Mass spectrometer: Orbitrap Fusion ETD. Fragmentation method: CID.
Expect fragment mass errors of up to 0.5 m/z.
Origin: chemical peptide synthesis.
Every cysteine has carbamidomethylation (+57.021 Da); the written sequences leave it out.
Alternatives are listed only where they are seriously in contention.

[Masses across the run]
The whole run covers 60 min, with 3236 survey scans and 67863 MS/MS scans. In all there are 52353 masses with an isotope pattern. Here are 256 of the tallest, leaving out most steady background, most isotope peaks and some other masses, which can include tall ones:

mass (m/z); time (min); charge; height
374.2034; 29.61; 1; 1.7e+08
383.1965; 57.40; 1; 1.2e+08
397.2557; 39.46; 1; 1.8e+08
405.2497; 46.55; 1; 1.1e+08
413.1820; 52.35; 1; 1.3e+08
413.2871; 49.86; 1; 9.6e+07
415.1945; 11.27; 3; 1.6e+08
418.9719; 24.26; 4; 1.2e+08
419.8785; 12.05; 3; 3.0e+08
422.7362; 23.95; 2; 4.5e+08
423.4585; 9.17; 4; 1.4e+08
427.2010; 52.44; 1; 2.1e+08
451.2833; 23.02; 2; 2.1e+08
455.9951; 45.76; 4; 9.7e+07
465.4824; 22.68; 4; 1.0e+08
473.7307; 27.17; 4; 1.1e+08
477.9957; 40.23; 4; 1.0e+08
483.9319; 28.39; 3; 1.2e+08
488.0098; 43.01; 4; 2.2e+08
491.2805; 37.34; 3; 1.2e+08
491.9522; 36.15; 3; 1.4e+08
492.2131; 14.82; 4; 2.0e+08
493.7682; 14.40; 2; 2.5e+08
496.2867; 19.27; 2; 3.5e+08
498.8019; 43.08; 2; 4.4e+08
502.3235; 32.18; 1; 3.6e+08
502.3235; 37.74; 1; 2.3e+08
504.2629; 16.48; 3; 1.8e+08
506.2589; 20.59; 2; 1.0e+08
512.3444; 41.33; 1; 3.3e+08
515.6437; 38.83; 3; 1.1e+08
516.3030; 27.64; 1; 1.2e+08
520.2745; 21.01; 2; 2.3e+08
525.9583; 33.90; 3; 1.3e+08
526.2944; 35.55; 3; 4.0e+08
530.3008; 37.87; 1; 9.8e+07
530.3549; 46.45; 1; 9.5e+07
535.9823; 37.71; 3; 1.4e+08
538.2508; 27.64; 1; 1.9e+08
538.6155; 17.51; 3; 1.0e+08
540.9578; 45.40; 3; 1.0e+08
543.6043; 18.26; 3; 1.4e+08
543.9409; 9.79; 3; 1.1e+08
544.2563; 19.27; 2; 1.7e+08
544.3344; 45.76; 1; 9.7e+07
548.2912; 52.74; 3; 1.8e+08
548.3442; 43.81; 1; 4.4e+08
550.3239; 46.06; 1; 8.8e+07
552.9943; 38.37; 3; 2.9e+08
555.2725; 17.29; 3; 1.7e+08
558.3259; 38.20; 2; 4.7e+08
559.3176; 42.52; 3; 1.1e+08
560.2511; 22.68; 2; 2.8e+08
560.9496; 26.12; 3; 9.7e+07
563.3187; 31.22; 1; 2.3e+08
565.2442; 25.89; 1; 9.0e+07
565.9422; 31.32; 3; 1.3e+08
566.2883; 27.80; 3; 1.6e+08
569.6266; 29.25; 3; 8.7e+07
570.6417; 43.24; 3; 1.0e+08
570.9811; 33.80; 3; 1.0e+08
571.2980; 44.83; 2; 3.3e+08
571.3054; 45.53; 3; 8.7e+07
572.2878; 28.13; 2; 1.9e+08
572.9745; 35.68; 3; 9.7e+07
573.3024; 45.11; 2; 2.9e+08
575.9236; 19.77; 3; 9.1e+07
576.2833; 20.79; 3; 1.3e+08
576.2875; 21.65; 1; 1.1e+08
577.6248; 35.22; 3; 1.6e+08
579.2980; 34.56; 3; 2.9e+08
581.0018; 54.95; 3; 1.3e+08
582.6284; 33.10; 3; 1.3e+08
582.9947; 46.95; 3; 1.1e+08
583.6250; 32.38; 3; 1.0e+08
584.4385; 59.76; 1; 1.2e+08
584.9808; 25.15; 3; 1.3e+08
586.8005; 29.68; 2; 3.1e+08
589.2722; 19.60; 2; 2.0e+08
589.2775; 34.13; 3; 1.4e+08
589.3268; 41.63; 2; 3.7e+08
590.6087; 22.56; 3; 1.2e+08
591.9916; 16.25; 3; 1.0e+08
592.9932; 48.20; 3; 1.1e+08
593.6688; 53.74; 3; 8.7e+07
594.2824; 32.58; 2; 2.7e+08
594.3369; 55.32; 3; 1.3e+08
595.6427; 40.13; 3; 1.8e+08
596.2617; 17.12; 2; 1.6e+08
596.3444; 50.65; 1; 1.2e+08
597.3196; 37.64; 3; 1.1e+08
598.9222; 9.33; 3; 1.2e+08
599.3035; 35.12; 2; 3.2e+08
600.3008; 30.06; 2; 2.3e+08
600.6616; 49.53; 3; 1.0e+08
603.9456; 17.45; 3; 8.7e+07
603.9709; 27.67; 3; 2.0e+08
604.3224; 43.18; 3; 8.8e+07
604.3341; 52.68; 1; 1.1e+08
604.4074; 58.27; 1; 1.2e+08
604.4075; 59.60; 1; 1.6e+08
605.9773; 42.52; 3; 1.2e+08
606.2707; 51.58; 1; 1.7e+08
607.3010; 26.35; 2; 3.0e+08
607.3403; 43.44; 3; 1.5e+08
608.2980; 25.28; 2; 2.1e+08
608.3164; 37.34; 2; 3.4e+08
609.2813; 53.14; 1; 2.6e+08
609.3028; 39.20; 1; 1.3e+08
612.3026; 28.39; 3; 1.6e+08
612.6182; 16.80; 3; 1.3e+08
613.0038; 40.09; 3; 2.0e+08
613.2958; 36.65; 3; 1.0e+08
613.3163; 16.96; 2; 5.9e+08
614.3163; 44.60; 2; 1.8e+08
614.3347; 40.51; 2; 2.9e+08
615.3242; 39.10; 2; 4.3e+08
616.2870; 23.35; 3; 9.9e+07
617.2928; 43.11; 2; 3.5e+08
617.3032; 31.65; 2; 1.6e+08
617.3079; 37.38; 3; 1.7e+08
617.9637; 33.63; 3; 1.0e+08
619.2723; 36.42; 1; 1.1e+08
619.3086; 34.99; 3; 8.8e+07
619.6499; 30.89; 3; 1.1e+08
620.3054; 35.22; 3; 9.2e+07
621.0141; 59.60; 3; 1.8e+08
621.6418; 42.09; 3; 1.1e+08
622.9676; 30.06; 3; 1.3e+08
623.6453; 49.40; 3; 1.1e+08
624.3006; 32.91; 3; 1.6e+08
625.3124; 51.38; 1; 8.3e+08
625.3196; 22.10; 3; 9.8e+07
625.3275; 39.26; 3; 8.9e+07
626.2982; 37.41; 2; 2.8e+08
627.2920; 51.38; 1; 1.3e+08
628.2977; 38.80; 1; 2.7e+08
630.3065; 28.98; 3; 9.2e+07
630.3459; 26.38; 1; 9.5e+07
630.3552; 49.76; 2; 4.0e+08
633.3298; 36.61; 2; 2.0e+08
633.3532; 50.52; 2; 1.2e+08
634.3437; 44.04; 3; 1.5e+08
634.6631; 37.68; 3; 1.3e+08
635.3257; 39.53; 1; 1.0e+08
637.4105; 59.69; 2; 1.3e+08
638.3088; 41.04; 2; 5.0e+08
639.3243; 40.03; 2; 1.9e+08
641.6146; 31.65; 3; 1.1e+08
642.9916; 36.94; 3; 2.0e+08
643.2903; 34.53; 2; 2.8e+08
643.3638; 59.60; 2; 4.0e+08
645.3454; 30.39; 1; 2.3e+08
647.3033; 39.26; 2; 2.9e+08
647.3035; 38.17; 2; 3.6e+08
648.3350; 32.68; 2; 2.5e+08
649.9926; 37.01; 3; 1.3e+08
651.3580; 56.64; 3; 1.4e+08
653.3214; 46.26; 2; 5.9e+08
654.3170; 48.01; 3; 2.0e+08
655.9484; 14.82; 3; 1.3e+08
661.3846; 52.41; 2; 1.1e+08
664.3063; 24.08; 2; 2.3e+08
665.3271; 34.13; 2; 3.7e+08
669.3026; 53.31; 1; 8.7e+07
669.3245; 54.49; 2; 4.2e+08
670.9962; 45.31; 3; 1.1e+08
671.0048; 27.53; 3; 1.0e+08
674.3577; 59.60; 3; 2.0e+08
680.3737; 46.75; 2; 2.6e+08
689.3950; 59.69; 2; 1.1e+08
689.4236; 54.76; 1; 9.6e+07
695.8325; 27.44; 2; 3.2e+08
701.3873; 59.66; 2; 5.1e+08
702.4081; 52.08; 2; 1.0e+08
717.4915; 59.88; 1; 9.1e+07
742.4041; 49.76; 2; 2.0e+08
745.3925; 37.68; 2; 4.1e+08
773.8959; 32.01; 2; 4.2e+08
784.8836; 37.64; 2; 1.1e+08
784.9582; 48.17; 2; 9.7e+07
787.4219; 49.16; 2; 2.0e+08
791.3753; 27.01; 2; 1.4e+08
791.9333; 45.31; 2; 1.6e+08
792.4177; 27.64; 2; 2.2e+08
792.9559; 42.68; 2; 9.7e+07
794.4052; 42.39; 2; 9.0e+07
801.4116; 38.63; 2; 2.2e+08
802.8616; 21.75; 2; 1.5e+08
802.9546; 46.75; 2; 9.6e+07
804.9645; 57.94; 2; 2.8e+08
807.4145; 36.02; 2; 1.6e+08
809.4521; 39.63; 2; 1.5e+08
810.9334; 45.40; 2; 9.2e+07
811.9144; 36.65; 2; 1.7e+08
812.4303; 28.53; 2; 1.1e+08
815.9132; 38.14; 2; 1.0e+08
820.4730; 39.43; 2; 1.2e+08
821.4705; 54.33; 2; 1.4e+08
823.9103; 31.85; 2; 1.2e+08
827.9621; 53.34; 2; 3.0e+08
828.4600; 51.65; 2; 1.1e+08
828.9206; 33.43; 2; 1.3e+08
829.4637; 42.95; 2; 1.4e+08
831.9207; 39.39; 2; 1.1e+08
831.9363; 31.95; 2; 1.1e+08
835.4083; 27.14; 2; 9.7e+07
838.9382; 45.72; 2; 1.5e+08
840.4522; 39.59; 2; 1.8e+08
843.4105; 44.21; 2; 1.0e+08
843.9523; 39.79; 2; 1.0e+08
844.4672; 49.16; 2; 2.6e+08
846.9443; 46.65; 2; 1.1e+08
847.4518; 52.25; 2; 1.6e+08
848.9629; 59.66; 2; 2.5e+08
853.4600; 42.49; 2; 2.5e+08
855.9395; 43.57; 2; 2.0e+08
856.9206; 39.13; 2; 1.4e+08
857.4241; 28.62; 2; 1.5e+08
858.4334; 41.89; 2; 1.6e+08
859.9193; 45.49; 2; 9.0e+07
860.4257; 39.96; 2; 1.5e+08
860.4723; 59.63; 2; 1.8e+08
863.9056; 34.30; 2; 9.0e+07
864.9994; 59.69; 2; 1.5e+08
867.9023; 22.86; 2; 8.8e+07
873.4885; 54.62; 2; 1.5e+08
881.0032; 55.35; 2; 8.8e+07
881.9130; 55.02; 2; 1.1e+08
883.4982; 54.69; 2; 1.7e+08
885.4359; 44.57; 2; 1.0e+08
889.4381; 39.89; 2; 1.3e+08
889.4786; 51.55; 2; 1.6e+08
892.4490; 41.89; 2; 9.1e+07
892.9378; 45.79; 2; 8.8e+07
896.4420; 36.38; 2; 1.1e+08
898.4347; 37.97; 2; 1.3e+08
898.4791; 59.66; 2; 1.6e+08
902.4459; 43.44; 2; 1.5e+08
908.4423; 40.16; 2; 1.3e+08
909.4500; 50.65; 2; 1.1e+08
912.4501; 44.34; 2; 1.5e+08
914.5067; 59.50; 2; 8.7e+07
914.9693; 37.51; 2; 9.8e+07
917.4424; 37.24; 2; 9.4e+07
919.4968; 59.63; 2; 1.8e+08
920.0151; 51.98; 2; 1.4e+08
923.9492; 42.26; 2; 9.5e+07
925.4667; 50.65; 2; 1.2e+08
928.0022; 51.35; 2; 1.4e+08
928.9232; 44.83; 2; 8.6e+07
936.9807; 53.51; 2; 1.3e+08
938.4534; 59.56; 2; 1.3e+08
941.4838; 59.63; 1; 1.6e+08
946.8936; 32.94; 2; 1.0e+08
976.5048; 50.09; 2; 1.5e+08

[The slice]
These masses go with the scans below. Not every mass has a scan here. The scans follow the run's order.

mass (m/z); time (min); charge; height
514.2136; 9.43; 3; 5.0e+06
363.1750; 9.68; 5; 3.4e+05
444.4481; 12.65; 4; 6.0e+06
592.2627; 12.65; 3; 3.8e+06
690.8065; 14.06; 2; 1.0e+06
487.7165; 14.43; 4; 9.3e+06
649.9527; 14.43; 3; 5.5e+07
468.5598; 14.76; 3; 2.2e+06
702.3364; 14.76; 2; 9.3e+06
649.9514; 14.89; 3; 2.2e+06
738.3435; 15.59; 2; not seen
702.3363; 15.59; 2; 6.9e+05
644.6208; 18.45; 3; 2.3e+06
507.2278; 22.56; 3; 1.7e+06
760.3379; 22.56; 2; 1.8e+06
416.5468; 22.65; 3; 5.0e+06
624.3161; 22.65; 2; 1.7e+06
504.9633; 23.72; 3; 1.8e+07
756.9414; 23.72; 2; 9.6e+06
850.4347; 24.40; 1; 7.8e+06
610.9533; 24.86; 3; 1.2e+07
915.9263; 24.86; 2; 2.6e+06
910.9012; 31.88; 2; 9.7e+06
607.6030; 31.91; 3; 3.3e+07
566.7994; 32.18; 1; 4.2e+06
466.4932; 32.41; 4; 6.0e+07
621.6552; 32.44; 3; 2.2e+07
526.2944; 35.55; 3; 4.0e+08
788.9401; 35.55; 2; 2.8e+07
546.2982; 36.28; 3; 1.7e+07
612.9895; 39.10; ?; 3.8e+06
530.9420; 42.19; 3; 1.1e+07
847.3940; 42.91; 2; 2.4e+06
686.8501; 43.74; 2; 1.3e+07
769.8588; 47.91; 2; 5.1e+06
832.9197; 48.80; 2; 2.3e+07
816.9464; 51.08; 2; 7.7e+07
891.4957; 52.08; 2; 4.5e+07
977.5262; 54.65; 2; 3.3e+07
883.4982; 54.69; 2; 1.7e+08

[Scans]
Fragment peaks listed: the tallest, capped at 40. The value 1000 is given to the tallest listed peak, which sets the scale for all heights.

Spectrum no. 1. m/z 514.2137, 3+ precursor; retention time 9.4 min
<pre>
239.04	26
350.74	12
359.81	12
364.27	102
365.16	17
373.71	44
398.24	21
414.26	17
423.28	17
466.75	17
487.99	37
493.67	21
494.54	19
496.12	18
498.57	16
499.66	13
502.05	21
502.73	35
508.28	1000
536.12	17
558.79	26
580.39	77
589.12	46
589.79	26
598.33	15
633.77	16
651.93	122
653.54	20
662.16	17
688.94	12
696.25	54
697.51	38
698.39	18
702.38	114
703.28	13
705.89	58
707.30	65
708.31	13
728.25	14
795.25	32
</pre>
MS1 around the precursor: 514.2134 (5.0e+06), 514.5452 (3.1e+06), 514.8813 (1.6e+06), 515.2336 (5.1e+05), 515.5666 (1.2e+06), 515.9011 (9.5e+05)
Fragment annotation: 364.27 [y3 +CGK]; 696.25 [y6 +CGD]; 795.25 [y7 +V]; 398.24 [y7++]; 558.79 [y10++ +SPH]; 651.93 [y12++ +GE]; 702.38 [y13++ +T]; 239.04 [b2 +HT]; 373.71 [b7++]; 589.12 [b11++]; 580.39 [b11-H2O++]; 508.28 [precursor-H2O+++]; 365.16 [y3 13C]
Possible identities:
* HTGESPHVCGDCGK (0.99)

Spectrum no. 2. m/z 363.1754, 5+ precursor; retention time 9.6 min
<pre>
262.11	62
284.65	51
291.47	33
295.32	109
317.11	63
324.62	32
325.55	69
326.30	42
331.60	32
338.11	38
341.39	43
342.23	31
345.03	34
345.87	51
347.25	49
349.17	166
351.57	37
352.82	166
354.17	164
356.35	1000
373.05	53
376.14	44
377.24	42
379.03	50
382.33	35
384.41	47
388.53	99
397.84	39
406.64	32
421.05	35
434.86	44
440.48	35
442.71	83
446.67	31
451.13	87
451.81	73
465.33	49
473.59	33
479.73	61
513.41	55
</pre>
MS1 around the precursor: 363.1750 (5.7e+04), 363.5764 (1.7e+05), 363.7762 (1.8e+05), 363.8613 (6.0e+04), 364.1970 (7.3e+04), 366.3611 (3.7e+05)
Fragment annotation: none made
Possible identities: no confident match

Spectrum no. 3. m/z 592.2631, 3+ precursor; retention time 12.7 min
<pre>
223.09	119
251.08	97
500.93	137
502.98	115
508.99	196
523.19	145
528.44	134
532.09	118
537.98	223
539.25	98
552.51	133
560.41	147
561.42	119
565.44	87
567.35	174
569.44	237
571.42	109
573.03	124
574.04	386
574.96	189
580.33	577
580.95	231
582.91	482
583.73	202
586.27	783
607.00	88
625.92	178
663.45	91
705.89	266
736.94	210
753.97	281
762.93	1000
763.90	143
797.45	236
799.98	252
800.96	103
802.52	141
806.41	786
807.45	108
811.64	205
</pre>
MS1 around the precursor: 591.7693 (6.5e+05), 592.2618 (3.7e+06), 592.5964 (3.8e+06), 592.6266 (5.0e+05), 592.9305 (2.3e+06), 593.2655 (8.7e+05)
Fragment annotation: 571.42 [y5]; 500.93 [y8++ +YHE]; 569.44 [y9++ +H]; 625.92 [y10++ +L]; 705.89 [y11++ +C]; 762.93 [y12++ +N]; 806.41 [y13++ +S]; 251.08 [b2 +YS]; 799.98 [b12++]; 223.09 [a2]; 586.27 [precursor-H2O+++]
Possible identities:
* YSNCLHYHERTHTG (0.99)

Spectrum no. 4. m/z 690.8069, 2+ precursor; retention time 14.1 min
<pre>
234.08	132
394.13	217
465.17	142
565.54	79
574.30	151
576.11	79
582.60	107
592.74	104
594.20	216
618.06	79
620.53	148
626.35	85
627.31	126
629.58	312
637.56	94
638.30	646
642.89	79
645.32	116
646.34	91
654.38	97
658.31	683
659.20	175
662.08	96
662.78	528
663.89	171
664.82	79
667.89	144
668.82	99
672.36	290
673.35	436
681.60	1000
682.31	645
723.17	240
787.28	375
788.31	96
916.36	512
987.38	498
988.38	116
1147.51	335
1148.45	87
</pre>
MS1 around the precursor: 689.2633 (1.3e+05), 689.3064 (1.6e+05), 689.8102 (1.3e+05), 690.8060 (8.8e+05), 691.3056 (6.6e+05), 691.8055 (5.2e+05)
Fragment annotation: 234.08 [y2 +QS]; 394.13 [y3 +C]; 465.17 [y4 +A]; 594.20 [y5 +E]; 723.17 [y6 +E]; 658.31 [b6]; 787.28 [b7 +E]; 916.36 [b8 +E]; 987.38 [b9 +A]; 1147.51 [b10 +C]; 574.30 [b10++]; 638.30 [b11++ +Q]; 576.11 [y5-H2O]; 681.60 [precursor-H2O++]; 659.20 [b6 13C]; 788.31 [b7 13C]; 988.38 [b9 13C]; 1148.45 [b10 13C]
Possible identities:
* KQNSSIEEACQS (0.99)

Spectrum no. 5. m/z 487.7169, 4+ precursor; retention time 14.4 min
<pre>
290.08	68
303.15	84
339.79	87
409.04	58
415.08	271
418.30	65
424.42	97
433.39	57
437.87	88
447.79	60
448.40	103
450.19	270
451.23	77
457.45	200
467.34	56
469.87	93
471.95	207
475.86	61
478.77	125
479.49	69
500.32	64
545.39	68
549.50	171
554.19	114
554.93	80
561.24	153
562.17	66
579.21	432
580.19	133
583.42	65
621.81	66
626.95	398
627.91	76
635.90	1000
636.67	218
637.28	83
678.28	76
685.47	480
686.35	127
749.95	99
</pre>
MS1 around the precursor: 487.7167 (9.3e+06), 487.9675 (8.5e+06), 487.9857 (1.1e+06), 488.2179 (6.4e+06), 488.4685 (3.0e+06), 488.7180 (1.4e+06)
Fragment annotation: 303.15 [y2 +QR]; 450.19 [y3 +M[Oxidation]]; 579.21 [y4 +E]; 290.08 [y4++]; 678.28 [y5 +V]; 339.79 [y5++]; 554.19 [b9++]; 635.90 [b10++ +Y]; 424.42 [b10+++]; 685.47 [b11++ +V]; 457.45 [b11+++]; 749.95 [b12++ +E]; 549.50 [b13+++ +M[Oxidation]]; 561.24 [y4-H2O]; 437.87 [b7-H2O++]; 626.95 [b10-H2O++]; 451.23 [y3 13C]; 580.19 [y4 13C]
Possible identities:
* TNIHEHCQSYVEM[Oxidation]QR (0.90)

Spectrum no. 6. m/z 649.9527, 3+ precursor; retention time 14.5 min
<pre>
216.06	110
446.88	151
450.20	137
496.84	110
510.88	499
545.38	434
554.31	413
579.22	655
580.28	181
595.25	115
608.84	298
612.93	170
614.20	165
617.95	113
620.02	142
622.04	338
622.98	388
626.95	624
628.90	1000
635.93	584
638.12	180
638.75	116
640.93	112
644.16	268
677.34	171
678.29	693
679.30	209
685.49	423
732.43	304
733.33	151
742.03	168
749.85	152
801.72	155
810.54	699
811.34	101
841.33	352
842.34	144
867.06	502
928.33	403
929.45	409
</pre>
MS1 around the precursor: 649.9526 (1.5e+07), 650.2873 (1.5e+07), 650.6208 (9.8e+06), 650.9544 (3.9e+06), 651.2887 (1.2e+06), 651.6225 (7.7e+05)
The same neutral mass as scan 5, in a different charge state and at about the same time. Recurring here: scan 5's b9++, b10++, b11++, b12++, y3, y4 and y5.
Fragment annotation: 450.20 [y3 +M[Oxidation]QR]; 579.22 [y4 +E]; 678.29 [y5 +V]; 841.33 [y6 +Y]; 928.33 [y7 +S]; 608.84 [y9++ +CQ]; 677.34 [y10++ +H]; 742.03 [y11++ +E]; 810.54 [y12++ +H]; 867.06 [y13++ +I]; 216.06 [b2 +TN]; 595.25 [b5 +IHE]; 732.43 [b6 +H]; 446.88 [b7++ +C]; 510.88 [b8++ +Q]; 554.31 [b9++ +S]; 635.93 [b10++ +Y]; 685.49 [b11++ +V]; 749.85 [b12++ +E]; 545.38 [b9-H2O++]; 644.16 [precursor-H2O+++]; 580.28 [y4 13C]; 679.30 [y5 13C]; 733.33 [b6 13C]; 842.34 [y6 13C]
Possible identities:
* TNIHEHCQSYVEM[Oxidation]QR (0.99)

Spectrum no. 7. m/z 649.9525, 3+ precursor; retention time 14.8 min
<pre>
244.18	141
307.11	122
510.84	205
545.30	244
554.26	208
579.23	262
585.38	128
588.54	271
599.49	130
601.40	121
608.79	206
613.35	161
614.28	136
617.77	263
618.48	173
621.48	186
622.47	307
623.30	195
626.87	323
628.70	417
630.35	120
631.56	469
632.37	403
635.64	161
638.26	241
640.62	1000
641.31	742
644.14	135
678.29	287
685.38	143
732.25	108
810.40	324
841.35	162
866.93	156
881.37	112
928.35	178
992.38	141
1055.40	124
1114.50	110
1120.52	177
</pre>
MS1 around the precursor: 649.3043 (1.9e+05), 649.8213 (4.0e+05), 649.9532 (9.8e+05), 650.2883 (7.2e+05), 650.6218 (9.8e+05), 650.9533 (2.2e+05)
Same precursor as scan 6 and at about the same time. The peaks in common include scan 6's b11++, y4, y5, y6, y7, y9++, y12++ and y13++.
Fragment annotation: 579.23 [y4]; 678.29 [y5 +V]; 841.35 [y6 +Y]; 928.35 [y7 +S]; 608.79 [y9++ +CQ]; 810.40 [y12++ +HEH]; 866.93 [y13++ +I]; 732.25 [b6]; 510.84 [b8++ +CQ]; 554.26 [b9++ +S]; 635.64 [b10++ +Y]; 685.38 [b11++ +V]; 545.30 [b9-H2O++]; 626.87 [b10-H2O++]; 644.14 [precursor-H2O+++]
Possible identities:
* TNIHEHCQSYVEM[Oxidation]QR (0.99)

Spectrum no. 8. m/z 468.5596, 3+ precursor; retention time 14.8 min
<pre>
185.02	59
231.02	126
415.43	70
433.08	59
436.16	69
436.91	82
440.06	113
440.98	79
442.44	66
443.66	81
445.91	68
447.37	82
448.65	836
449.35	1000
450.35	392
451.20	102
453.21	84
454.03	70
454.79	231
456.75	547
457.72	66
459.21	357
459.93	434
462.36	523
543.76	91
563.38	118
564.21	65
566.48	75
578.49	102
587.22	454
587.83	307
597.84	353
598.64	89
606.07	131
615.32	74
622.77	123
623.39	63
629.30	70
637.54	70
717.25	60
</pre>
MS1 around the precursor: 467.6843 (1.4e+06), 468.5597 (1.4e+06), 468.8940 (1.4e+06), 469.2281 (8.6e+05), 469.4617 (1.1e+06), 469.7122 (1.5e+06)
Fragment annotation: 615.32 [y5]; 543.76 [y10++]; 587.22 [y11++ +S]; 231.02 [b2 +DD]; 459.93 [b9++]; 629.30 [b12++ +EPL]; 578.49 [y11-H2O++]
Possible identities:
* DDSGKASQEEPLK (0.99)

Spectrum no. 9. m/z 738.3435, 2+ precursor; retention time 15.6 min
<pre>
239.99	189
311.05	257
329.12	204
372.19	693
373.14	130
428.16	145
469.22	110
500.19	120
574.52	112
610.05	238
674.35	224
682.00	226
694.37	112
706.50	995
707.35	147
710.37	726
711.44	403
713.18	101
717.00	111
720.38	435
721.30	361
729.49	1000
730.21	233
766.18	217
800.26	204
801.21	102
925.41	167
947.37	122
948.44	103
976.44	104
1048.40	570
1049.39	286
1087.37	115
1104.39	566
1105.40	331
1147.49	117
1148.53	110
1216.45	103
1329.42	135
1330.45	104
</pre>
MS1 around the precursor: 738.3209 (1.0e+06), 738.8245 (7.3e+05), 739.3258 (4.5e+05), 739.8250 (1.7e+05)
Fragment annotation: 372.19 [y3 +PQK]; 500.19 [y4 +Q]; 710.37 [y6 +PL]; 925.41 [y8 +SQ]; 766.18 [b7]; 976.44 [b9 +PL]; 1104.39 [b10 +Q]; 1329.42 [b12 +PQ]; 1087.37 [b10-NH3]; 729.49 [precursor-H2O++]; 373.14 [y3 13C]; 711.44 [y6 13C]; 1105.40 [b10 13C]; 1330.45 [b12 13C]
Possible identities:
* CSSSESQPLQPQK (0.90)

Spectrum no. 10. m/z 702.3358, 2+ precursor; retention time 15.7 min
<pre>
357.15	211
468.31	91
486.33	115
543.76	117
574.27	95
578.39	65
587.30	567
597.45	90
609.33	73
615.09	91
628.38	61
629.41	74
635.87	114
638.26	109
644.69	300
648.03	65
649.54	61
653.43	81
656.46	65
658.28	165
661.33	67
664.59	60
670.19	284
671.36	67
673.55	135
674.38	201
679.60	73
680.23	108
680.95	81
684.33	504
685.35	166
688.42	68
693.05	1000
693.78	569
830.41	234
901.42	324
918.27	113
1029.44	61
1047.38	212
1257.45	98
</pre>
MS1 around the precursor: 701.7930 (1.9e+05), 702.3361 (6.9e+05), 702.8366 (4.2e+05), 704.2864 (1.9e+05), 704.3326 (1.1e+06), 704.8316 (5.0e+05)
The same neutral mass as scan 8, in a different charge state. Shared peaks include that scan's b12++, y5, y10++ and y11++.
Fragment annotation: 486.33 [y4]; 615.09 [y5 +E]; 830.41 [y7 +SQ]; 901.42 [y8 +A]; 543.76 [y10++ +GK]; 587.30 [y11++ +S]; 644.69 [y12++ +D]; 574.27 [b6]; 661.33 [b7 +S]; 918.27 [b9 +QE]; 1047.38 [b10 +E]; 1257.45 [b12 +PL]; 629.41 [b12++]; 468.31 [y4-H2O]; 578.39 [y11-H2O++]; 635.87 [y12-H2O++]; 357.15 [y3 or b4-H2O]; 693.05 [precursor-H2O++]
Possible identities:
* DDSGKASQEEPLK (0.99)

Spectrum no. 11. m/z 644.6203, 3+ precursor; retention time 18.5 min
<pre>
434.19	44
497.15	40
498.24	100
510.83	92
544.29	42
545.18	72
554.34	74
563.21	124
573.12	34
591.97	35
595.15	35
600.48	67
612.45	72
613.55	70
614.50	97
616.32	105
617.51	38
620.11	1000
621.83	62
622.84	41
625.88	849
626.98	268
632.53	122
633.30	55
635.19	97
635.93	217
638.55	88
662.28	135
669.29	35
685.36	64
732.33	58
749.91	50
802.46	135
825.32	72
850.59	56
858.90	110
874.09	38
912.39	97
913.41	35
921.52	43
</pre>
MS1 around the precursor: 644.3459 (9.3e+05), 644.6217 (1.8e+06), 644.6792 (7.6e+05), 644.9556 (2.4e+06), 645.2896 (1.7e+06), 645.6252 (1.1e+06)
Relative to scan 7, this peptide measures about 16.00 Da lighter. The peaks in common include scan 7's b6, b8++, b9++, b10++ and b11++. Shifted by that mass, divided by the ion's charge: that scan's y4 to 563.21, y5 to 662.28, y6 to 825.32, y7 to 912.39, y12++ to 802.46.
Fragment annotation: 434.19 [y3 +MQR]; 563.21 [y4 +E]; 662.28 [y5 +V]; 825.32 [y6 +Y]; 912.39 [y7 +S]; 669.29 [y10++ +HCQ]; 802.46 [y12++ +HE]; 858.90 [y13++ +I]; 595.15 [b5]; 732.33 [b6 +H]; 510.83 [b8++ +CQ]; 554.34 [b9++ +S]; 635.93 [b10++ +Y]; 685.36 [b11++ +V]; 749.91 [b12++ +E]; 638.55 [precursor-H2O+++]; 913.41 [y7 13C]
Possible identities:
* TNIHEHCQSYVEMQR (0.99)

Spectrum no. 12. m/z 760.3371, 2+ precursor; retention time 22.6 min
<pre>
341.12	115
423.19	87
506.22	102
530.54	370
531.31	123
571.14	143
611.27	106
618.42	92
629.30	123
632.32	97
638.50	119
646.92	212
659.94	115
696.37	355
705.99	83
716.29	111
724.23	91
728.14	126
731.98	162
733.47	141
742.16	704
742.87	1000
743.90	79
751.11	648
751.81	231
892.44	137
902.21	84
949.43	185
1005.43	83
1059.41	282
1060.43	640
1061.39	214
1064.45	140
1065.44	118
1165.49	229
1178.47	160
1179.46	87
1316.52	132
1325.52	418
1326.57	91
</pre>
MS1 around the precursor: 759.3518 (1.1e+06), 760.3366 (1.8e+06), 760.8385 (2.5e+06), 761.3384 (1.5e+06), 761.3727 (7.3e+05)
Fragment annotation: 618.42 [y6]; 733.47 [y7 +D]; 949.43 [y9 +TD]; 1064.45 [y10 +D]; 1165.49 [y11 +T]; 1325.52 [y12 +C]; 731.98 [y13++ +H]; 571.14 [b5]; 902.21 [b8 +TDD]; 1316.52 [b12]; 716.29 [y7-NH3]; 751.11 [precursor-H2O++]; 1065.44 [y10 13C]; 1326.57 [y12 13C]
Possible identities:
* GHCTDTDDTSLLGK (0.99)

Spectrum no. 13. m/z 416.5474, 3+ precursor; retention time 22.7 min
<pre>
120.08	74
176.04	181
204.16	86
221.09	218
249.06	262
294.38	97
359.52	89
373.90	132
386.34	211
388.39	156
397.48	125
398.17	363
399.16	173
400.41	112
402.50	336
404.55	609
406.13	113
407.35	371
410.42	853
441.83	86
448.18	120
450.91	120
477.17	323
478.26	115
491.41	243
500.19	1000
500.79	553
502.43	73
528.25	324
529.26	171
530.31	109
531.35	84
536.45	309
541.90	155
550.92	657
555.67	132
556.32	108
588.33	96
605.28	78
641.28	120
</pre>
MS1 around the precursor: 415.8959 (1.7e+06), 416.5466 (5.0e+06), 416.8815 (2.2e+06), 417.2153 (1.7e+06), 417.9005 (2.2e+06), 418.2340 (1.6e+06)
Fragment annotation: 448.18 [y4]; 386.34 [y7++ +HSV]; 450.91 [y8++ +E]; 500.19 [y9++ +V]; 550.92 [y10++ +T]; 249.06 [b2 +FT]; 477.17 [b4 +VE]; 221.09 [a2]; 478.26 [b4 13C]
Possible identities:
* FTVEHSVSVDK (0.99)

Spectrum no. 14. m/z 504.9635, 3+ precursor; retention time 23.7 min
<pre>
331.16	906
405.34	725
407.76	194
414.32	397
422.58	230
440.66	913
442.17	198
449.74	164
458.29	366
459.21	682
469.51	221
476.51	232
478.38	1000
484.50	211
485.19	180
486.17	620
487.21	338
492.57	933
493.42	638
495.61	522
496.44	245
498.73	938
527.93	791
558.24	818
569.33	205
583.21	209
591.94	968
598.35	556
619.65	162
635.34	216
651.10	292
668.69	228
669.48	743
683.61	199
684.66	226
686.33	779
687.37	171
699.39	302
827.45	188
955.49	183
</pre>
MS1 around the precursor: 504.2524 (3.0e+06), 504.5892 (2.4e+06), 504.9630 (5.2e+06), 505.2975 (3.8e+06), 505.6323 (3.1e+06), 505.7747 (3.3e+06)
Fragment annotation: 331.16 [y3 +PSK]; 459.21 [y4 +Q]; 558.24 [y5 +V]; 686.33 [y6 +Q]; 407.76 [y7++ +Q]; 458.29 [y8++ +T]; 635.34 [y11++ +KII]; 485.19 [b5]; 598.35 [b6 +I]; 699.39 [b7 +T]; 827.45 [b8 +Q]; 414.32 [b8++]; 955.49 [b9 +Q]; 478.38 [b9++]; 527.93 [b10++ +V]; 591.94 [b11++ +Q]; 442.17 [y4-NH3]; 687.37 [y6 13C]
Possible identities:
* SGVKIITQQVQPSK (0.99)

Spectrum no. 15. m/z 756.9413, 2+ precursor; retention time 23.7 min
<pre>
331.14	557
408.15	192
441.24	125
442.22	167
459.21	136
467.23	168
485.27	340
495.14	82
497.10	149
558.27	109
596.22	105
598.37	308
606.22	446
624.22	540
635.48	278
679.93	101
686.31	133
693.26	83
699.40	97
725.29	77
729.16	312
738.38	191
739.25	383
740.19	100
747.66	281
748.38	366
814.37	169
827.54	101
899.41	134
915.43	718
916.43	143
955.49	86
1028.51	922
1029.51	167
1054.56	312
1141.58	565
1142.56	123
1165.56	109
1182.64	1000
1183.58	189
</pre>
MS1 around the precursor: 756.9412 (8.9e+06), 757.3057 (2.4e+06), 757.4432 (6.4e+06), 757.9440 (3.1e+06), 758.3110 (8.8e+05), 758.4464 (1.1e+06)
Same neutral mass as scan 14, in a different charge state and at about the same time. Shared peaks include scan 14's b8, b9, y3, y4, y5, y6, y7++ and y11++.
Fragment annotation: 331.14 [y3 +PSK]; 459.21 [y4 +Q]; 558.27 [y5 +V]; 686.31 [y6 +Q]; 814.37 [y7 +Q]; 408.15 [y7++]; 915.43 [y8 +T]; 1028.51 [y9 +I]; 1141.58 [y10 +I]; 635.48 [y11++ +K]; 485.27 [b5]; 598.37 [b6 +I]; 699.40 [b7 +T]; 827.54 [b8 +Q]; 955.49 [b9 +Q]; 1054.56 [b10 +V]; 1182.64 [b11 +Q]; 441.24 [y4-H2O]; 442.22 [y4-NH3]; 467.23 [b5-H2O]; 1165.56 [b11-NH3]; 916.43 [y8 13C]; 1029.51 [y9 13C]; 1142.56 [y10 13C]; 1183.58 [b11 13C]
Possible identities:
* SGVKIITQQVQPSK (0.99)

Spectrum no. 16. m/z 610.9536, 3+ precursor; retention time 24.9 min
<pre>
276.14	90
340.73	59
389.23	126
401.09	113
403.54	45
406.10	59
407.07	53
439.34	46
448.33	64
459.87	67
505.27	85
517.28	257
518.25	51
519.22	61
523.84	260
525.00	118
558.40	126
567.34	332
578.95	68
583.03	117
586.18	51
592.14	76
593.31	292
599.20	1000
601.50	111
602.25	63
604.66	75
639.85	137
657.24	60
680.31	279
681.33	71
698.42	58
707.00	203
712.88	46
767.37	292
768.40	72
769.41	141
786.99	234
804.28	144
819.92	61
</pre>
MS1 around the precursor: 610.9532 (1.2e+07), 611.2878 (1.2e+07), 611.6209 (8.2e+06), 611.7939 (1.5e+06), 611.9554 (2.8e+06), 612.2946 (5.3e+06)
Fragment annotation: 276.14 [y2 +TR]; 389.23 [y3 +L]; 517.28 [y4 +Q]; 680.31 [y5 +Y]; 340.73 [y5++]; 767.37 [y6 +S]; 448.33 [y7++ +Q]; 505.27 [y8++ +N]; 578.95 [y9++ +F]; 707.00 [y12++ +GKA]; 786.99 [y13++ +C]; 401.09 [b3-H2O]; 586.18 [b5-H2O]; 657.24 [b6-H2O]; 804.28 [b7-H2O]; 523.84 [b9-H2O++]; 567.34 [b10-H2O++]; 769.41 [b13-H2O++]; 819.92 [b14-H2O++]; 518.25 [y4 13C]; 681.33 [y5 13C]; 768.40 [y6 13C]
Possible identities:
* EECGKAFNQSYQLTR (0.99)

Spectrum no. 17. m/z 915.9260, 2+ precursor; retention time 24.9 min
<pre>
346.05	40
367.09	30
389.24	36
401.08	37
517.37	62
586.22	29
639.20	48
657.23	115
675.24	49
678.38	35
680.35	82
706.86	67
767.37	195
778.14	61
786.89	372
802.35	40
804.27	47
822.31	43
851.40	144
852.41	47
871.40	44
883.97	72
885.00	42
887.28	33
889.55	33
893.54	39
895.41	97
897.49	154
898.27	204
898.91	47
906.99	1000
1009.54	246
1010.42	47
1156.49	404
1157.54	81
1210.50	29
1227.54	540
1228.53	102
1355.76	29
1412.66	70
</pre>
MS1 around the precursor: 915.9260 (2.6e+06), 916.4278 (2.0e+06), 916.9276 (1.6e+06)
Same neutral mass as scan 16, at another charge and at about the same time. Recurring here: that scan's y3, y4, y5, y6, y12++ and y13++.
Fragment annotation: 389.24 [y3 +LTR]; 517.37 [y4 +Q]; 680.35 [y5 +Y]; 767.37 [y6 +S]; 895.41 [y7 +Q]; 1009.54 [y8 +N]; 1156.49 [y9 +F]; 1227.54 [y10 +A]; 1355.76 [y11 +K]; 678.38 [y11++]; 1412.66 [y12 +G]; 706.86 [y12++]; 786.89 [y13++ +C]; 851.40 [y14++ +E]; 675.24 [b6]; 822.31 [b7 +F]; 1210.50 [y10-NH3]; 401.08 [b3-H2O]; 586.22 [b5-H2O]; 657.23 [b6-H2O]; 804.27 [b7-H2O]; 906.99 [precursor-H2O++]; 1010.42 [y8 13C]; 1157.54 [y9 13C]; 1228.53 [y10 13C]
Possible identities:
* EECGKAFNQSYQLTR (0.99)

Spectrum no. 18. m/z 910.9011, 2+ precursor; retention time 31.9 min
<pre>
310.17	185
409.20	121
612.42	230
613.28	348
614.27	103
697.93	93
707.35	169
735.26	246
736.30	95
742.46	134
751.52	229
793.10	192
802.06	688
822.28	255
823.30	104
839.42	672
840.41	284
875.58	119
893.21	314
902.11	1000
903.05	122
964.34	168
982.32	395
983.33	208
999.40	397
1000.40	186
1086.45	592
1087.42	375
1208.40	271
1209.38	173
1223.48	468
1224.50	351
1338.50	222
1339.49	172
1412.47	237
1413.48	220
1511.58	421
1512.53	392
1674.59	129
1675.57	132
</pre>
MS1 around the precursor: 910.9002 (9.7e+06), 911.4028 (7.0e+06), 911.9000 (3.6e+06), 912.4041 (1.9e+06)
Fragment annotation: 310.17 [y2 +YK]; 409.20 [y3 +V]; 613.28 [y5 +GF]; 839.42 [y7 +PE]; 999.40 [y8 +C]; 1086.45 [y9 +S]; 1223.48 [y10 +H]; 612.42 [y10++]; 1338.50 [y11 +D]; 751.52 [y12++ +Y]; 802.06 [y13++ +T]; 875.58 [y14++ +F]; 735.26 [b6]; 822.28 [b7 +S]; 982.32 [b8 +C]; 1208.40 [b10 +PE]; 1412.47 [b12 +GF]; 1511.58 [b13 +V]; 1674.59 [b14 +Y]; 964.34 [b8-H2O]; 707.35 [a6]; 742.46 [y6 or y12-H2O++]; 902.11 [precursor-H2O++]; 614.27 [y5 13C]; 736.30 [b6 13C]; 823.30 [b7 13C]; 840.41 [y7 13C]; 983.33 [b8 13C]; 1000.40 [y8 13C]; 1087.42 [y9 13C]; 1209.38 [b10 13C]; 1224.50 [y10 13C]; 1339.49 [y11 13C]; 1413.48 [b12 13C]; 1512.53 [b13 13C]; 1675.57 [b14 13C]
Possible identities:
* AFTYDHSCPEGFVYK (0.99)

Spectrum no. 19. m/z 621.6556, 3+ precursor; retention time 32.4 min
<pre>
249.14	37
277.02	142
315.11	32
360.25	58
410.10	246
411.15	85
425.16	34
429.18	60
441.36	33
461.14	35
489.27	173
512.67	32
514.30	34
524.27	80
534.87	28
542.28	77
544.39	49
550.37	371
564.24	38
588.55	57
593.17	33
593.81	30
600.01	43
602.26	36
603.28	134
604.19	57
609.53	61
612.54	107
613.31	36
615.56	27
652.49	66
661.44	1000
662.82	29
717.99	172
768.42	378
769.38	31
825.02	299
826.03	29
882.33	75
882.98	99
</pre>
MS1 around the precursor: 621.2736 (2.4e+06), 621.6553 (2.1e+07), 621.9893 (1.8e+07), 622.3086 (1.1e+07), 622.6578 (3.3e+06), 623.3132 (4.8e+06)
Fragment annotation: 612.54 [y10++]; 661.44 [y11++ +P]; 717.99 [y12++ +L]; 768.42 [y13++ +T]; 825.02 [y14++ +I]; 550.37 [y14+++]; 429.18 [b4]; 542.28 [b5 +L]; 603.28 [b11++]; 524.27 [b5-H2O]
Possible identities:
* VDITLPHNEANSHIFR (0.99)

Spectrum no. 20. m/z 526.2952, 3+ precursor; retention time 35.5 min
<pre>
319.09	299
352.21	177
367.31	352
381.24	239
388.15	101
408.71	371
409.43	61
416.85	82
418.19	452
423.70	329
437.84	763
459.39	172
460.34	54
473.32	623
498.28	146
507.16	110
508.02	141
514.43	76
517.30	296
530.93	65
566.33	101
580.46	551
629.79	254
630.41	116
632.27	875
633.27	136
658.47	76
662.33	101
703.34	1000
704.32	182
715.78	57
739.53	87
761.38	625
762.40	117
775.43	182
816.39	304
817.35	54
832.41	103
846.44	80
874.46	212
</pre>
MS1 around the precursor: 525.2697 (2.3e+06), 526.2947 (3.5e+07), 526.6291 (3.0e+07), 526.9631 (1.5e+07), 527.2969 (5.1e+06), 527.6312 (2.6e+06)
Fragment annotation: 319.09 [y3 +GDK]; 418.19 [y4 +V]; 517.30 [y5 +V]; 632.27 [y6 +D]; 703.34 [y7 +A]; 352.21 [y7++]; 816.39 [y8 +L]; 408.71 [y8++]; 507.16 [y10++ +PV]; 739.53 [y15++]; 662.33 [b7]; 761.38 [b8 +V]; 381.24 [b8++]; 874.46 [b9 +L]; 437.84 [b9++]; 473.32 [b10++ +A]; 530.93 [b11++ +D]; 580.46 [b12++ +V]; 629.79 [b13++ +V]; 658.47 [b14++ +G]; 715.78 [b15++ +D]; 846.44 [a9]; 633.27 [y6 13C]; 704.32 [y7 13C]; 762.40 [b8 13C]; 817.35 [y8 13C]
Possible identities:
* VGIHTGPVLADVVGDK (0.99)

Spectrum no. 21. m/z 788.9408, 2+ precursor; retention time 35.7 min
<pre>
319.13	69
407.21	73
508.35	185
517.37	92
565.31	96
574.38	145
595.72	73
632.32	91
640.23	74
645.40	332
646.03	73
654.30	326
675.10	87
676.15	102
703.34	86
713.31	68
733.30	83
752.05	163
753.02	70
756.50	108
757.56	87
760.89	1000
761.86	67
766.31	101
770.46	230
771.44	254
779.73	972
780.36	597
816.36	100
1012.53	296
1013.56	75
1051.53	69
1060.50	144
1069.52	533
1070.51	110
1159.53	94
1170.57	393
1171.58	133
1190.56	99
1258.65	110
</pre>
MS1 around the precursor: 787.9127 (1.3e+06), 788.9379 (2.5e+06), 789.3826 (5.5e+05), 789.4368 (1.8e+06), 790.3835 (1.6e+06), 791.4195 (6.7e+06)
Same neutral mass as scan 20, at another charge and at about the same time. The peaks in common include that scan's y3, y5, y6, y7 and y8.
Fragment annotation: 319.13 [y3 +GDK]; 517.37 [y5 +VV]; 632.32 [y6 +D]; 703.34 [y7 +A]; 816.36 [y8 +L]; 1012.53 [y10 +PV]; 1069.52 [y11 +G]; 1170.57 [y12 +T]; 654.30 [y13++ +H]; 407.21 [b4]; 508.35 [b5 +T]; 565.31 [b6 +G]; 1060.50 [b11]; 1159.53 [b12 +V]; 1258.65 [b13 +V]; 1051.53 [y11-H2O]; 645.40 [y13-H2O++]; 779.73 [precursor-H2O++]; 1013.56 [y10 13C]; 1070.51 [y11 13C]; 1171.58 [y12 13C]
Possible identities:
* VGIHTGPVLADVVGDK (0.99)

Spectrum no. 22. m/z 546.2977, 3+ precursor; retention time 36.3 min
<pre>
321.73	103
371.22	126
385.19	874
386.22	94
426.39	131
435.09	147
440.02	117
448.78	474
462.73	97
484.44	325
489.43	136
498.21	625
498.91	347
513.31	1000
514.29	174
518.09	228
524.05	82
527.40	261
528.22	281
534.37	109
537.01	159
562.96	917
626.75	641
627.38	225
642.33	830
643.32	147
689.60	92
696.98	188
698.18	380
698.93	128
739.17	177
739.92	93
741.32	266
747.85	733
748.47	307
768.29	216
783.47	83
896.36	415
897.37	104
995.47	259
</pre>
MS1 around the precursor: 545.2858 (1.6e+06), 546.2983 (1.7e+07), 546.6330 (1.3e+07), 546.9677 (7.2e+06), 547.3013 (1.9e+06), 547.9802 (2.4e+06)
Fragment annotation: 385.19 [y3 +PLR]; 513.31 [y4 +Q]; 642.33 [y5 +E]; 321.73 [y5++]; 741.32 [y6 +V]; 435.09 [y7++ +Q]; 698.18 [y11++]; 747.85 [y12++ +V]; 783.47 [y13++ +A]; 768.29 [b7]; 896.36 [b8 +Q]; 448.78 [b8++]; 995.47 [b9 +V]; 498.21 [b9++]; 562.96 [b10++ +E]; 626.75 [b11++ +Q]; 489.43 [b9-H2O++]; 371.22 [y6++ or b4-H2O]; 386.22 [y3 13C]; 514.29 [y4 13C]; 643.32 [y5 13C]; 897.37 [b8 13C]
Possible identities:
* AAVFHLEQVEQPLR (0.99)

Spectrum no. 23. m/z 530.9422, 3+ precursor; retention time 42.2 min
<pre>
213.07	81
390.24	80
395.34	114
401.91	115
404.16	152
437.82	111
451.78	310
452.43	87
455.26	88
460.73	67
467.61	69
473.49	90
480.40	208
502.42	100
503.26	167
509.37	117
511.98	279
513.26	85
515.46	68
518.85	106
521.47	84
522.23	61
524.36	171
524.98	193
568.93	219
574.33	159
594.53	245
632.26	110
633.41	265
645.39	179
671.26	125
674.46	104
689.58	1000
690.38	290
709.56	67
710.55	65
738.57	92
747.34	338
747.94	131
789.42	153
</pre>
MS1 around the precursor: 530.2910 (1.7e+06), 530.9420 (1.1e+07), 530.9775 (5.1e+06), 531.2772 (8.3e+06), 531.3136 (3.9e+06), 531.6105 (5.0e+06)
Fragment annotation: 390.24 [y3 +SRK]; 503.26 [y4 +I]; 574.33 [y5 +A]; 645.39 [y6 +A]; 460.73 [y8++ +FQ]; 568.93 [y10++ +SE]; 633.41 [y11++ +E]; 689.58 [y12++ +L]; 747.34 [y13++ +D]; 213.07 [b2 +PD]; 455.26 [b4 +LE]; 671.26 [b6 +SE]; 509.37 [b9++ +FQA]; 451.78 [y8-H2O++]
Possible identities:
* PDLESEFQAAISRK (0.50)
* PDLESEFQAALSRK (0.50)

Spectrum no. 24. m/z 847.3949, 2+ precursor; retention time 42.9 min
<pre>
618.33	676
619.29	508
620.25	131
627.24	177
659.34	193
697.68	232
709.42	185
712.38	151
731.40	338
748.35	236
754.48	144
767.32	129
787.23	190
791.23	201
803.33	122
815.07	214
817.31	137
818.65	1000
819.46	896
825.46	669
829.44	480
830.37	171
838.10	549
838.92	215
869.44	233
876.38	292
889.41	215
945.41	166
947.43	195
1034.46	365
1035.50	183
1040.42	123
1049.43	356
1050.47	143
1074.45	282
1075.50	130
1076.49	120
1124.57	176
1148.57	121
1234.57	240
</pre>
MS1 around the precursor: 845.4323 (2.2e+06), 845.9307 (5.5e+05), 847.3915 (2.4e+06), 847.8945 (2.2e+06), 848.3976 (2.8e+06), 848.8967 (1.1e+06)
Fragment annotation: 618.33 [y5]; 731.40 [y6 +L]; 818.65 [y7 +S]; 889.41 [y8 +A]; 1049.43 [y9 +C]; 1234.57 [y11 +GQ]; 754.48 [y13++ +LC]; 876.38 [b8]; 627.24 [b6-H2O]; 787.23 [b7-H2O]; 945.41 [b9-H2O]; 838.10 [precursor-H2O++]; 1050.47 [y9 13C]
Possible identities:
* EGLCGQCASLGCLLR (0.99)

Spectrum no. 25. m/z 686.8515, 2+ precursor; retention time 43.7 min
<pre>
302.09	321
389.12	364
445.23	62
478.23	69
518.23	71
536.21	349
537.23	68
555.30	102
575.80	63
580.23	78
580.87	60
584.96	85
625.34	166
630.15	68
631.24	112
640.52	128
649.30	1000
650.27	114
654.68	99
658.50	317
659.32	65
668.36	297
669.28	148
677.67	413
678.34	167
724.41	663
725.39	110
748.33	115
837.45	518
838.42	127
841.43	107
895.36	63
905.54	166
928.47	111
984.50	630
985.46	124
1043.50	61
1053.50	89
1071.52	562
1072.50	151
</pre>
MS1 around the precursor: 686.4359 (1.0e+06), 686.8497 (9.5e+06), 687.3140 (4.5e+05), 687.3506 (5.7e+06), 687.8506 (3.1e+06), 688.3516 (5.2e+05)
Fragment annotation: 302.09 [y3 +PEG]; 389.12 [y4 +S]; 536.21 [y5 +M[Oxidation]]; 649.30 [y6 +I]; 748.33 [y7 +V]; 895.36 [y8 +F]; 478.23 [b4]; 625.34 [b5 +F]; 724.41 [b6 +V]; 837.45 [b7 +I]; 984.50 [b8 +M[Oxidation]]; 1071.52 [b9 +S]; 584.96 [b10++ +P]; 518.23 [y5-H2O]; 631.24 [y6-H2O]; 1053.50 [b9-H2O]; 575.80 [b10-H2O++]; 1043.50 [a9]; 677.67 [precursor-H2O++]; 537.23 [y5 13C]; 650.27 [y6 13C]; 725.39 [b6 13C]; 838.42 [b7 13C]; 985.46 [b8 13C]; 1072.50 [b9 13C]
Possible identities:
* NLHIFVIM[Oxidation]SPEG (0.99)

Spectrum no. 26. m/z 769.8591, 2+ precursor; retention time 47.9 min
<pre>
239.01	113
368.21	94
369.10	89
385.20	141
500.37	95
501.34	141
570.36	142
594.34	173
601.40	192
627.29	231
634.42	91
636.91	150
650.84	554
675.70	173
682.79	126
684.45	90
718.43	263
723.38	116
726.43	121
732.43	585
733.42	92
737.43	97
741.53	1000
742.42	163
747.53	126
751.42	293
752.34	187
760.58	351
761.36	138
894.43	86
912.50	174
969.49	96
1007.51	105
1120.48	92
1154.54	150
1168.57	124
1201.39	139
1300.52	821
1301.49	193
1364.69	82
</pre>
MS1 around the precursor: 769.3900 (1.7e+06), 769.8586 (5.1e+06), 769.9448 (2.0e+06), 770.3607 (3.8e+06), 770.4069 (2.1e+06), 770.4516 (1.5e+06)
Fragment annotation: 239.01 [y2 +YG]; 500.37 [b4]; 1201.39 [b10]; 601.40 [b10++]; 1300.52 [b11 +V]; 650.84 [b11++]; 732.43 [b12++ +Y]; 385.20 [a3]; 760.58 [precursor-H2O++]; 1301.49 [b11 13C]
Possible identities:
* WLLSAAHCFDVYG (0.85)
* other (0.15)

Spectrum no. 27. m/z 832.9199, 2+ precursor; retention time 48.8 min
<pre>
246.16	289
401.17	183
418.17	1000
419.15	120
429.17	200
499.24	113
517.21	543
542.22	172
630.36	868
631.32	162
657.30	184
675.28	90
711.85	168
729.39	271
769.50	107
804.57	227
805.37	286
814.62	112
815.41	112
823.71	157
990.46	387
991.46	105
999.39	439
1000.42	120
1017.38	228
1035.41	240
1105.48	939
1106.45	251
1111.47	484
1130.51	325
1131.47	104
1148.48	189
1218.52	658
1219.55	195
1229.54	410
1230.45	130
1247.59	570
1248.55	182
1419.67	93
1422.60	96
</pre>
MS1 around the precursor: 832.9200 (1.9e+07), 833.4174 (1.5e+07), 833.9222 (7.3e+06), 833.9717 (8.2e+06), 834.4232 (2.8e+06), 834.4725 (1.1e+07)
Fragment annotation: none made
Possible identities: not identified

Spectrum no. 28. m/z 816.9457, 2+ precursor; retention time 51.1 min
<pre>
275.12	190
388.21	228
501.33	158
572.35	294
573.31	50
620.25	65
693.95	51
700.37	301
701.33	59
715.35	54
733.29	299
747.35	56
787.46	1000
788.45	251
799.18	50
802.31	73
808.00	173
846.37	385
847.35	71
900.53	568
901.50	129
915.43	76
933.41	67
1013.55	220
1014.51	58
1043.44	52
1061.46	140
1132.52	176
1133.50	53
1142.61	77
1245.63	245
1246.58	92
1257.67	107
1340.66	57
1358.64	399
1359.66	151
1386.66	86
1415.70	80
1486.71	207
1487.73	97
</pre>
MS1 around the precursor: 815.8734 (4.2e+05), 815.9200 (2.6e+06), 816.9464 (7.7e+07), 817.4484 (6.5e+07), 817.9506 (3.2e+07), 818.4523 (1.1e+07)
Fragment annotation: 275.12 [y3 +GAK]; 388.21 [y4 +L]; 501.33 [y5 +L]; 572.35 [y6 +A]; 700.37 [y7 +Q]; 787.46 [y8 +S]; 900.53 [y9 +L]; 1013.55 [y10 +L]; 1142.61 [y11 +E]; 1257.67 [y12 +D]; 1386.66 [y13 +E]; 693.95 [y13++]; 620.25 [b5]; 733.29 [b6 +L]; 846.37 [b7 +L]; 933.41 [b8 +S]; 1061.46 [b9 +Q]; 1132.52 [b10 +A]; 1245.63 [b11 +L]; 1358.64 [b12 +L]; 1415.70 [b13 +G]; 1486.71 [b14 +A]; 715.35 [b6-H2O]; 915.43 [b8-H2O]; 1043.44 [b9-H2O]; 1340.66 [b12-H2O]; 808.00 [precursor-H2O++]; 573.31 [y6 13C]; 701.33 [y7 13C]; 788.45 [y8 13C]; 847.35 [b7 13C]; 901.50 [y9 13C]; 1014.51 [y10 13C]; 1133.50 [b10 13C]; 1246.58 [b11 13C]; 1359.66 [b12 13C]; 1487.73 [b14 13C]
Possible identities:
* VFEDELLSQALLGAK (0.99)

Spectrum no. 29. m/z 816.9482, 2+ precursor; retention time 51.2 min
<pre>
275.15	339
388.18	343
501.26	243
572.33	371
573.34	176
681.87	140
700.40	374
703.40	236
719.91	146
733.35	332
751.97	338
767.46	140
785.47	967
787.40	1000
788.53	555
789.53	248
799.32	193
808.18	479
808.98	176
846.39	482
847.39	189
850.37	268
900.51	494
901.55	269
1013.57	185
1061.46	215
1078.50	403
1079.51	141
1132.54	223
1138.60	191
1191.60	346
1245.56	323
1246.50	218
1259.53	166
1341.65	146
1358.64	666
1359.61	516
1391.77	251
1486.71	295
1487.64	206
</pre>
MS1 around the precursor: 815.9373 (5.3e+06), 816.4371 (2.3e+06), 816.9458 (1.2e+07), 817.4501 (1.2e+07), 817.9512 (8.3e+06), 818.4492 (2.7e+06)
Same precursor as scan 28 and at about the same time. Recurring here: that scan's y3, y4, y5, y6, y7, y8, y9 and y10.
Fragment annotation: 275.15 [y3 +GAK]; 388.18 [y4 +L]; 501.26 [y5 +L]; 572.33 [y6 +A]; 700.40 [y7 +Q]; 787.40 [y8 +S]; 900.51 [y9 +L]; 1013.57 [y10 +L]; 767.46 [y14++]; 733.35 [b6]; 846.39 [b7 +L]; 1061.46 [b9 +SQ]; 1132.54 [b10 +A]; 1245.56 [b11 +L]; 1358.64 [b12 +L]; 1486.71 [b14 +GA]; 1341.65 [b12-NH3]; 808.18 [precursor-H2O++]; 573.34 [y6 13C]; 788.53 [y8 13C]; 847.39 [b7 13C]; 901.55 [y9 13C]; 1246.50 [b11 13C]; 1359.61 [b12 13C]; 1487.64 [b14 13C]
Possible identities:
* VFEDELLSQALLGAK (0.99)

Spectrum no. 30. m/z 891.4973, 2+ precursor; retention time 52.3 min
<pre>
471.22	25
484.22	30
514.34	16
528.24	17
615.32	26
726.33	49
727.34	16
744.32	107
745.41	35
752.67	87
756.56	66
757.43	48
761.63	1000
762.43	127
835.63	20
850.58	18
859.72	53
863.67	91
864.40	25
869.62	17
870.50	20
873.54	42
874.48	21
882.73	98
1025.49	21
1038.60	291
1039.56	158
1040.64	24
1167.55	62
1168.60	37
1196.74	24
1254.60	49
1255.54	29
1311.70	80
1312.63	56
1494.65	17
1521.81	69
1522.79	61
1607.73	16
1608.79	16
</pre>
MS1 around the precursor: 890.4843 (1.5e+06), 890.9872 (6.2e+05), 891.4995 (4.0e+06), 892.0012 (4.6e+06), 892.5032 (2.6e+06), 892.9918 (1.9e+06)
Fragment annotation: 514.34 [y4]; 757.43 [y6 +NE]; 870.50 [y7 +L]; 1038.60 [y9 +PA]; 1167.55 [y10 +E]; 1254.60 [y11 +S]; 1311.70 [y12 +G]; 1521.81 [y14 +PL]; 761.63 [y14++]; 471.22 [b4]; 528.24 [b5 +G]; 615.32 [b6 +S]; 744.32 [b7 +E]; 1025.49 [b10 +PAL]; 752.67 [y14-H2O++]; 726.33 [b7-H2O]; 882.73 [precursor-H2O++]; 745.41 [b7 13C]; 1039.56 [y9 13C]; 1168.60 [y10 13C]; 1255.54 [y11 13C]; 1312.63 [y12 13C]; 1522.79 [y14 13C]
Possible identities:
* M[Oxidation]LPLGSEPALNELLLR (0.99)

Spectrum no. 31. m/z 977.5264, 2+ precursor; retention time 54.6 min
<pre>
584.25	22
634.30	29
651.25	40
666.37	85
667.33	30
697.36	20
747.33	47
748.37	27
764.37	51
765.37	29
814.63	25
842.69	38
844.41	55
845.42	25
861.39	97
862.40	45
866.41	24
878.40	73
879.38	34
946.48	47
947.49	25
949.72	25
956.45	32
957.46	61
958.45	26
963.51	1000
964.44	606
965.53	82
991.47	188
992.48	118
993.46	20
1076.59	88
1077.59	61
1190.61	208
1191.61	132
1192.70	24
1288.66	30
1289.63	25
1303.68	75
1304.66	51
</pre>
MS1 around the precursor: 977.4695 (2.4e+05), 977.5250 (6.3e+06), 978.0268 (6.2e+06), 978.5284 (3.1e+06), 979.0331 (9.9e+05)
Fragment annotation: 666.37 [y5]; 866.41 [y7 +SI]; 963.51 [y8 +P]; 1076.59 [y9 +I]; 1190.61 [y10 +N]; 1303.68 [y11 +I]; 651.25 [b5]; 764.37 [b6 +I]; 878.40 [b7 +N]; 991.47 [b8 +I]; 1288.66 [b11 +PSI]; 946.48 [y8-NH3]; 634.30 [b5-NH3]; 747.33 [b6-NH3]; 861.39 [b7-NH3]; 667.33 [y5 13C]; 748.37 [b6-NH3 13C]; 765.37 [b6 13C]; 862.40 [b7-NH3 13C]; 879.38 [b7 13C]; 947.49 [y8-NH3 13C]; 964.44 [y8 13C]; 992.48 [b8 13C]; 1077.59 [y9 13C]; 1191.61 [y10 13C]; 1289.63 [b11 13C]; 1304.66 [y11 13C]
Possible identities:
* FFINEINIPSINYTLR (0.90)

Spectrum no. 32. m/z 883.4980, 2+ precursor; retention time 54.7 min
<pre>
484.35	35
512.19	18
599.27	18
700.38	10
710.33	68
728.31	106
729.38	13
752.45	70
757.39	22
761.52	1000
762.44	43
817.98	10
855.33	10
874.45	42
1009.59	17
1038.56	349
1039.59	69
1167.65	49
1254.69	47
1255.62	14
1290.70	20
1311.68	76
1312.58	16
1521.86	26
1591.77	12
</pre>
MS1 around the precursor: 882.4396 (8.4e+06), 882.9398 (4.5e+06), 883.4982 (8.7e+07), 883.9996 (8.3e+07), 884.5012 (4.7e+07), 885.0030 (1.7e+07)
Compared with scan 30, the neutral mass is about 16.00 Da lighter. The peaks in common include scan 30's y6, y9, y10, y11, y12, y14 and y14++. Moved by the same mass: scan 30's b6 to 599.27, b7 to 728.31, b10 to 1009.59.
Fragment annotation: 757.39 [y6]; 1038.56 [y9 +PAL]; 1167.65 [y10 +E]; 1254.69 [y11 +S]; 1311.68 [y12 +G]; 1521.86 [y14 +PL]; 761.52 [y14++]; 599.27 [b6]; 728.31 [b7 +E]; 1009.59 [b10 +PAL]; 1591.77 [b15]; 752.45 [y14-H2O++]; 710.33 [b7-H2O]; 484.35 [a5]; 874.45 [precursor-H2O++]; 729.38 [b7 13C]; 1039.59 [y9 13C]; 1255.62 [y11 13C]; 1312.58 [y12 13C]
Possible identities:
* MLPLGSEPALNELLLR (0.99)

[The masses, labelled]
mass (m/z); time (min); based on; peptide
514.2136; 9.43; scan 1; HTGESPHVCGDCGK
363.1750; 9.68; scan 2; unknown
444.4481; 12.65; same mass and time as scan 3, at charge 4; YSNCLHYHERTHTG
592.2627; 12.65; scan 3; YSNCLHYHERTHTG
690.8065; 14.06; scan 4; KQNSSIEEACQS
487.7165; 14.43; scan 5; TNIHEHCQSYVEM[Oxidation]QR
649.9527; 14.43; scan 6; TNIHEHCQSYVEM[Oxidation]QR
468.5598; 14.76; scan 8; DDSGKASQEEPLK
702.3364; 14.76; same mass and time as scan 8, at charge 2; DDSGKASQEEPLK
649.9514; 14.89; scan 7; TNIHEHCQSYVEM[Oxidation]QR
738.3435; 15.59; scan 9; CSSSESQPLQPQK
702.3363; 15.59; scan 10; DDSGKASQEEPLK
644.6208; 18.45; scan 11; TNIHEHCQSYVEMQR
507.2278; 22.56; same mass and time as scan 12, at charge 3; GHCTDTDDTSLLGK
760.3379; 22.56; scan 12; GHCTDTDDTSLLGK
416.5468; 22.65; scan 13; FTVEHSVSVDK
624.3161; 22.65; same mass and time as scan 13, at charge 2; FTVEHSVSVDK
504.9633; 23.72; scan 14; SGVKIITQQVQPSK
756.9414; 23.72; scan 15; SGVKIITQQVQPSK
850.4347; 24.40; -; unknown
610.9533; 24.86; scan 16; EECGKAFNQSYQLTR
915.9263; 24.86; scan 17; EECGKAFNQSYQLTR
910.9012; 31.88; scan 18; AFTYDHSCPEGFVYK
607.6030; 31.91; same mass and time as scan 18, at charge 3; AFTYDHSCPEGFVYK
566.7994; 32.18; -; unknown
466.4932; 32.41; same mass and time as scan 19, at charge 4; VDITLPHNEANSHIFR
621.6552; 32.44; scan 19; VDITLPHNEANSHIFR
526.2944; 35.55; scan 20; VGIHTGPVLADVVGDK
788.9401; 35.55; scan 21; VGIHTGPVLADVVGDK
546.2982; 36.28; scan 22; AAVFHLEQVEQPLR
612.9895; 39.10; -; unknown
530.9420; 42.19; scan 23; PDLESEFQAAISRK (I or L uncertain)
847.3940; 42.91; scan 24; EGLCGQCASLGCLLR
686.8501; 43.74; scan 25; NLHIFVIM[Oxidation]SPEG
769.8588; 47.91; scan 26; WLLSAAHCFDVYG
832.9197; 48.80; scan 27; unknown
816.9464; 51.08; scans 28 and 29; VFEDELLSQALLGAK
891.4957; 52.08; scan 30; M[Oxidation]LPLGSEPALNELLLR
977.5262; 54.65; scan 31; FFINEINIPSINYTLR
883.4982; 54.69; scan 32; MLPLGSEPALNELLLR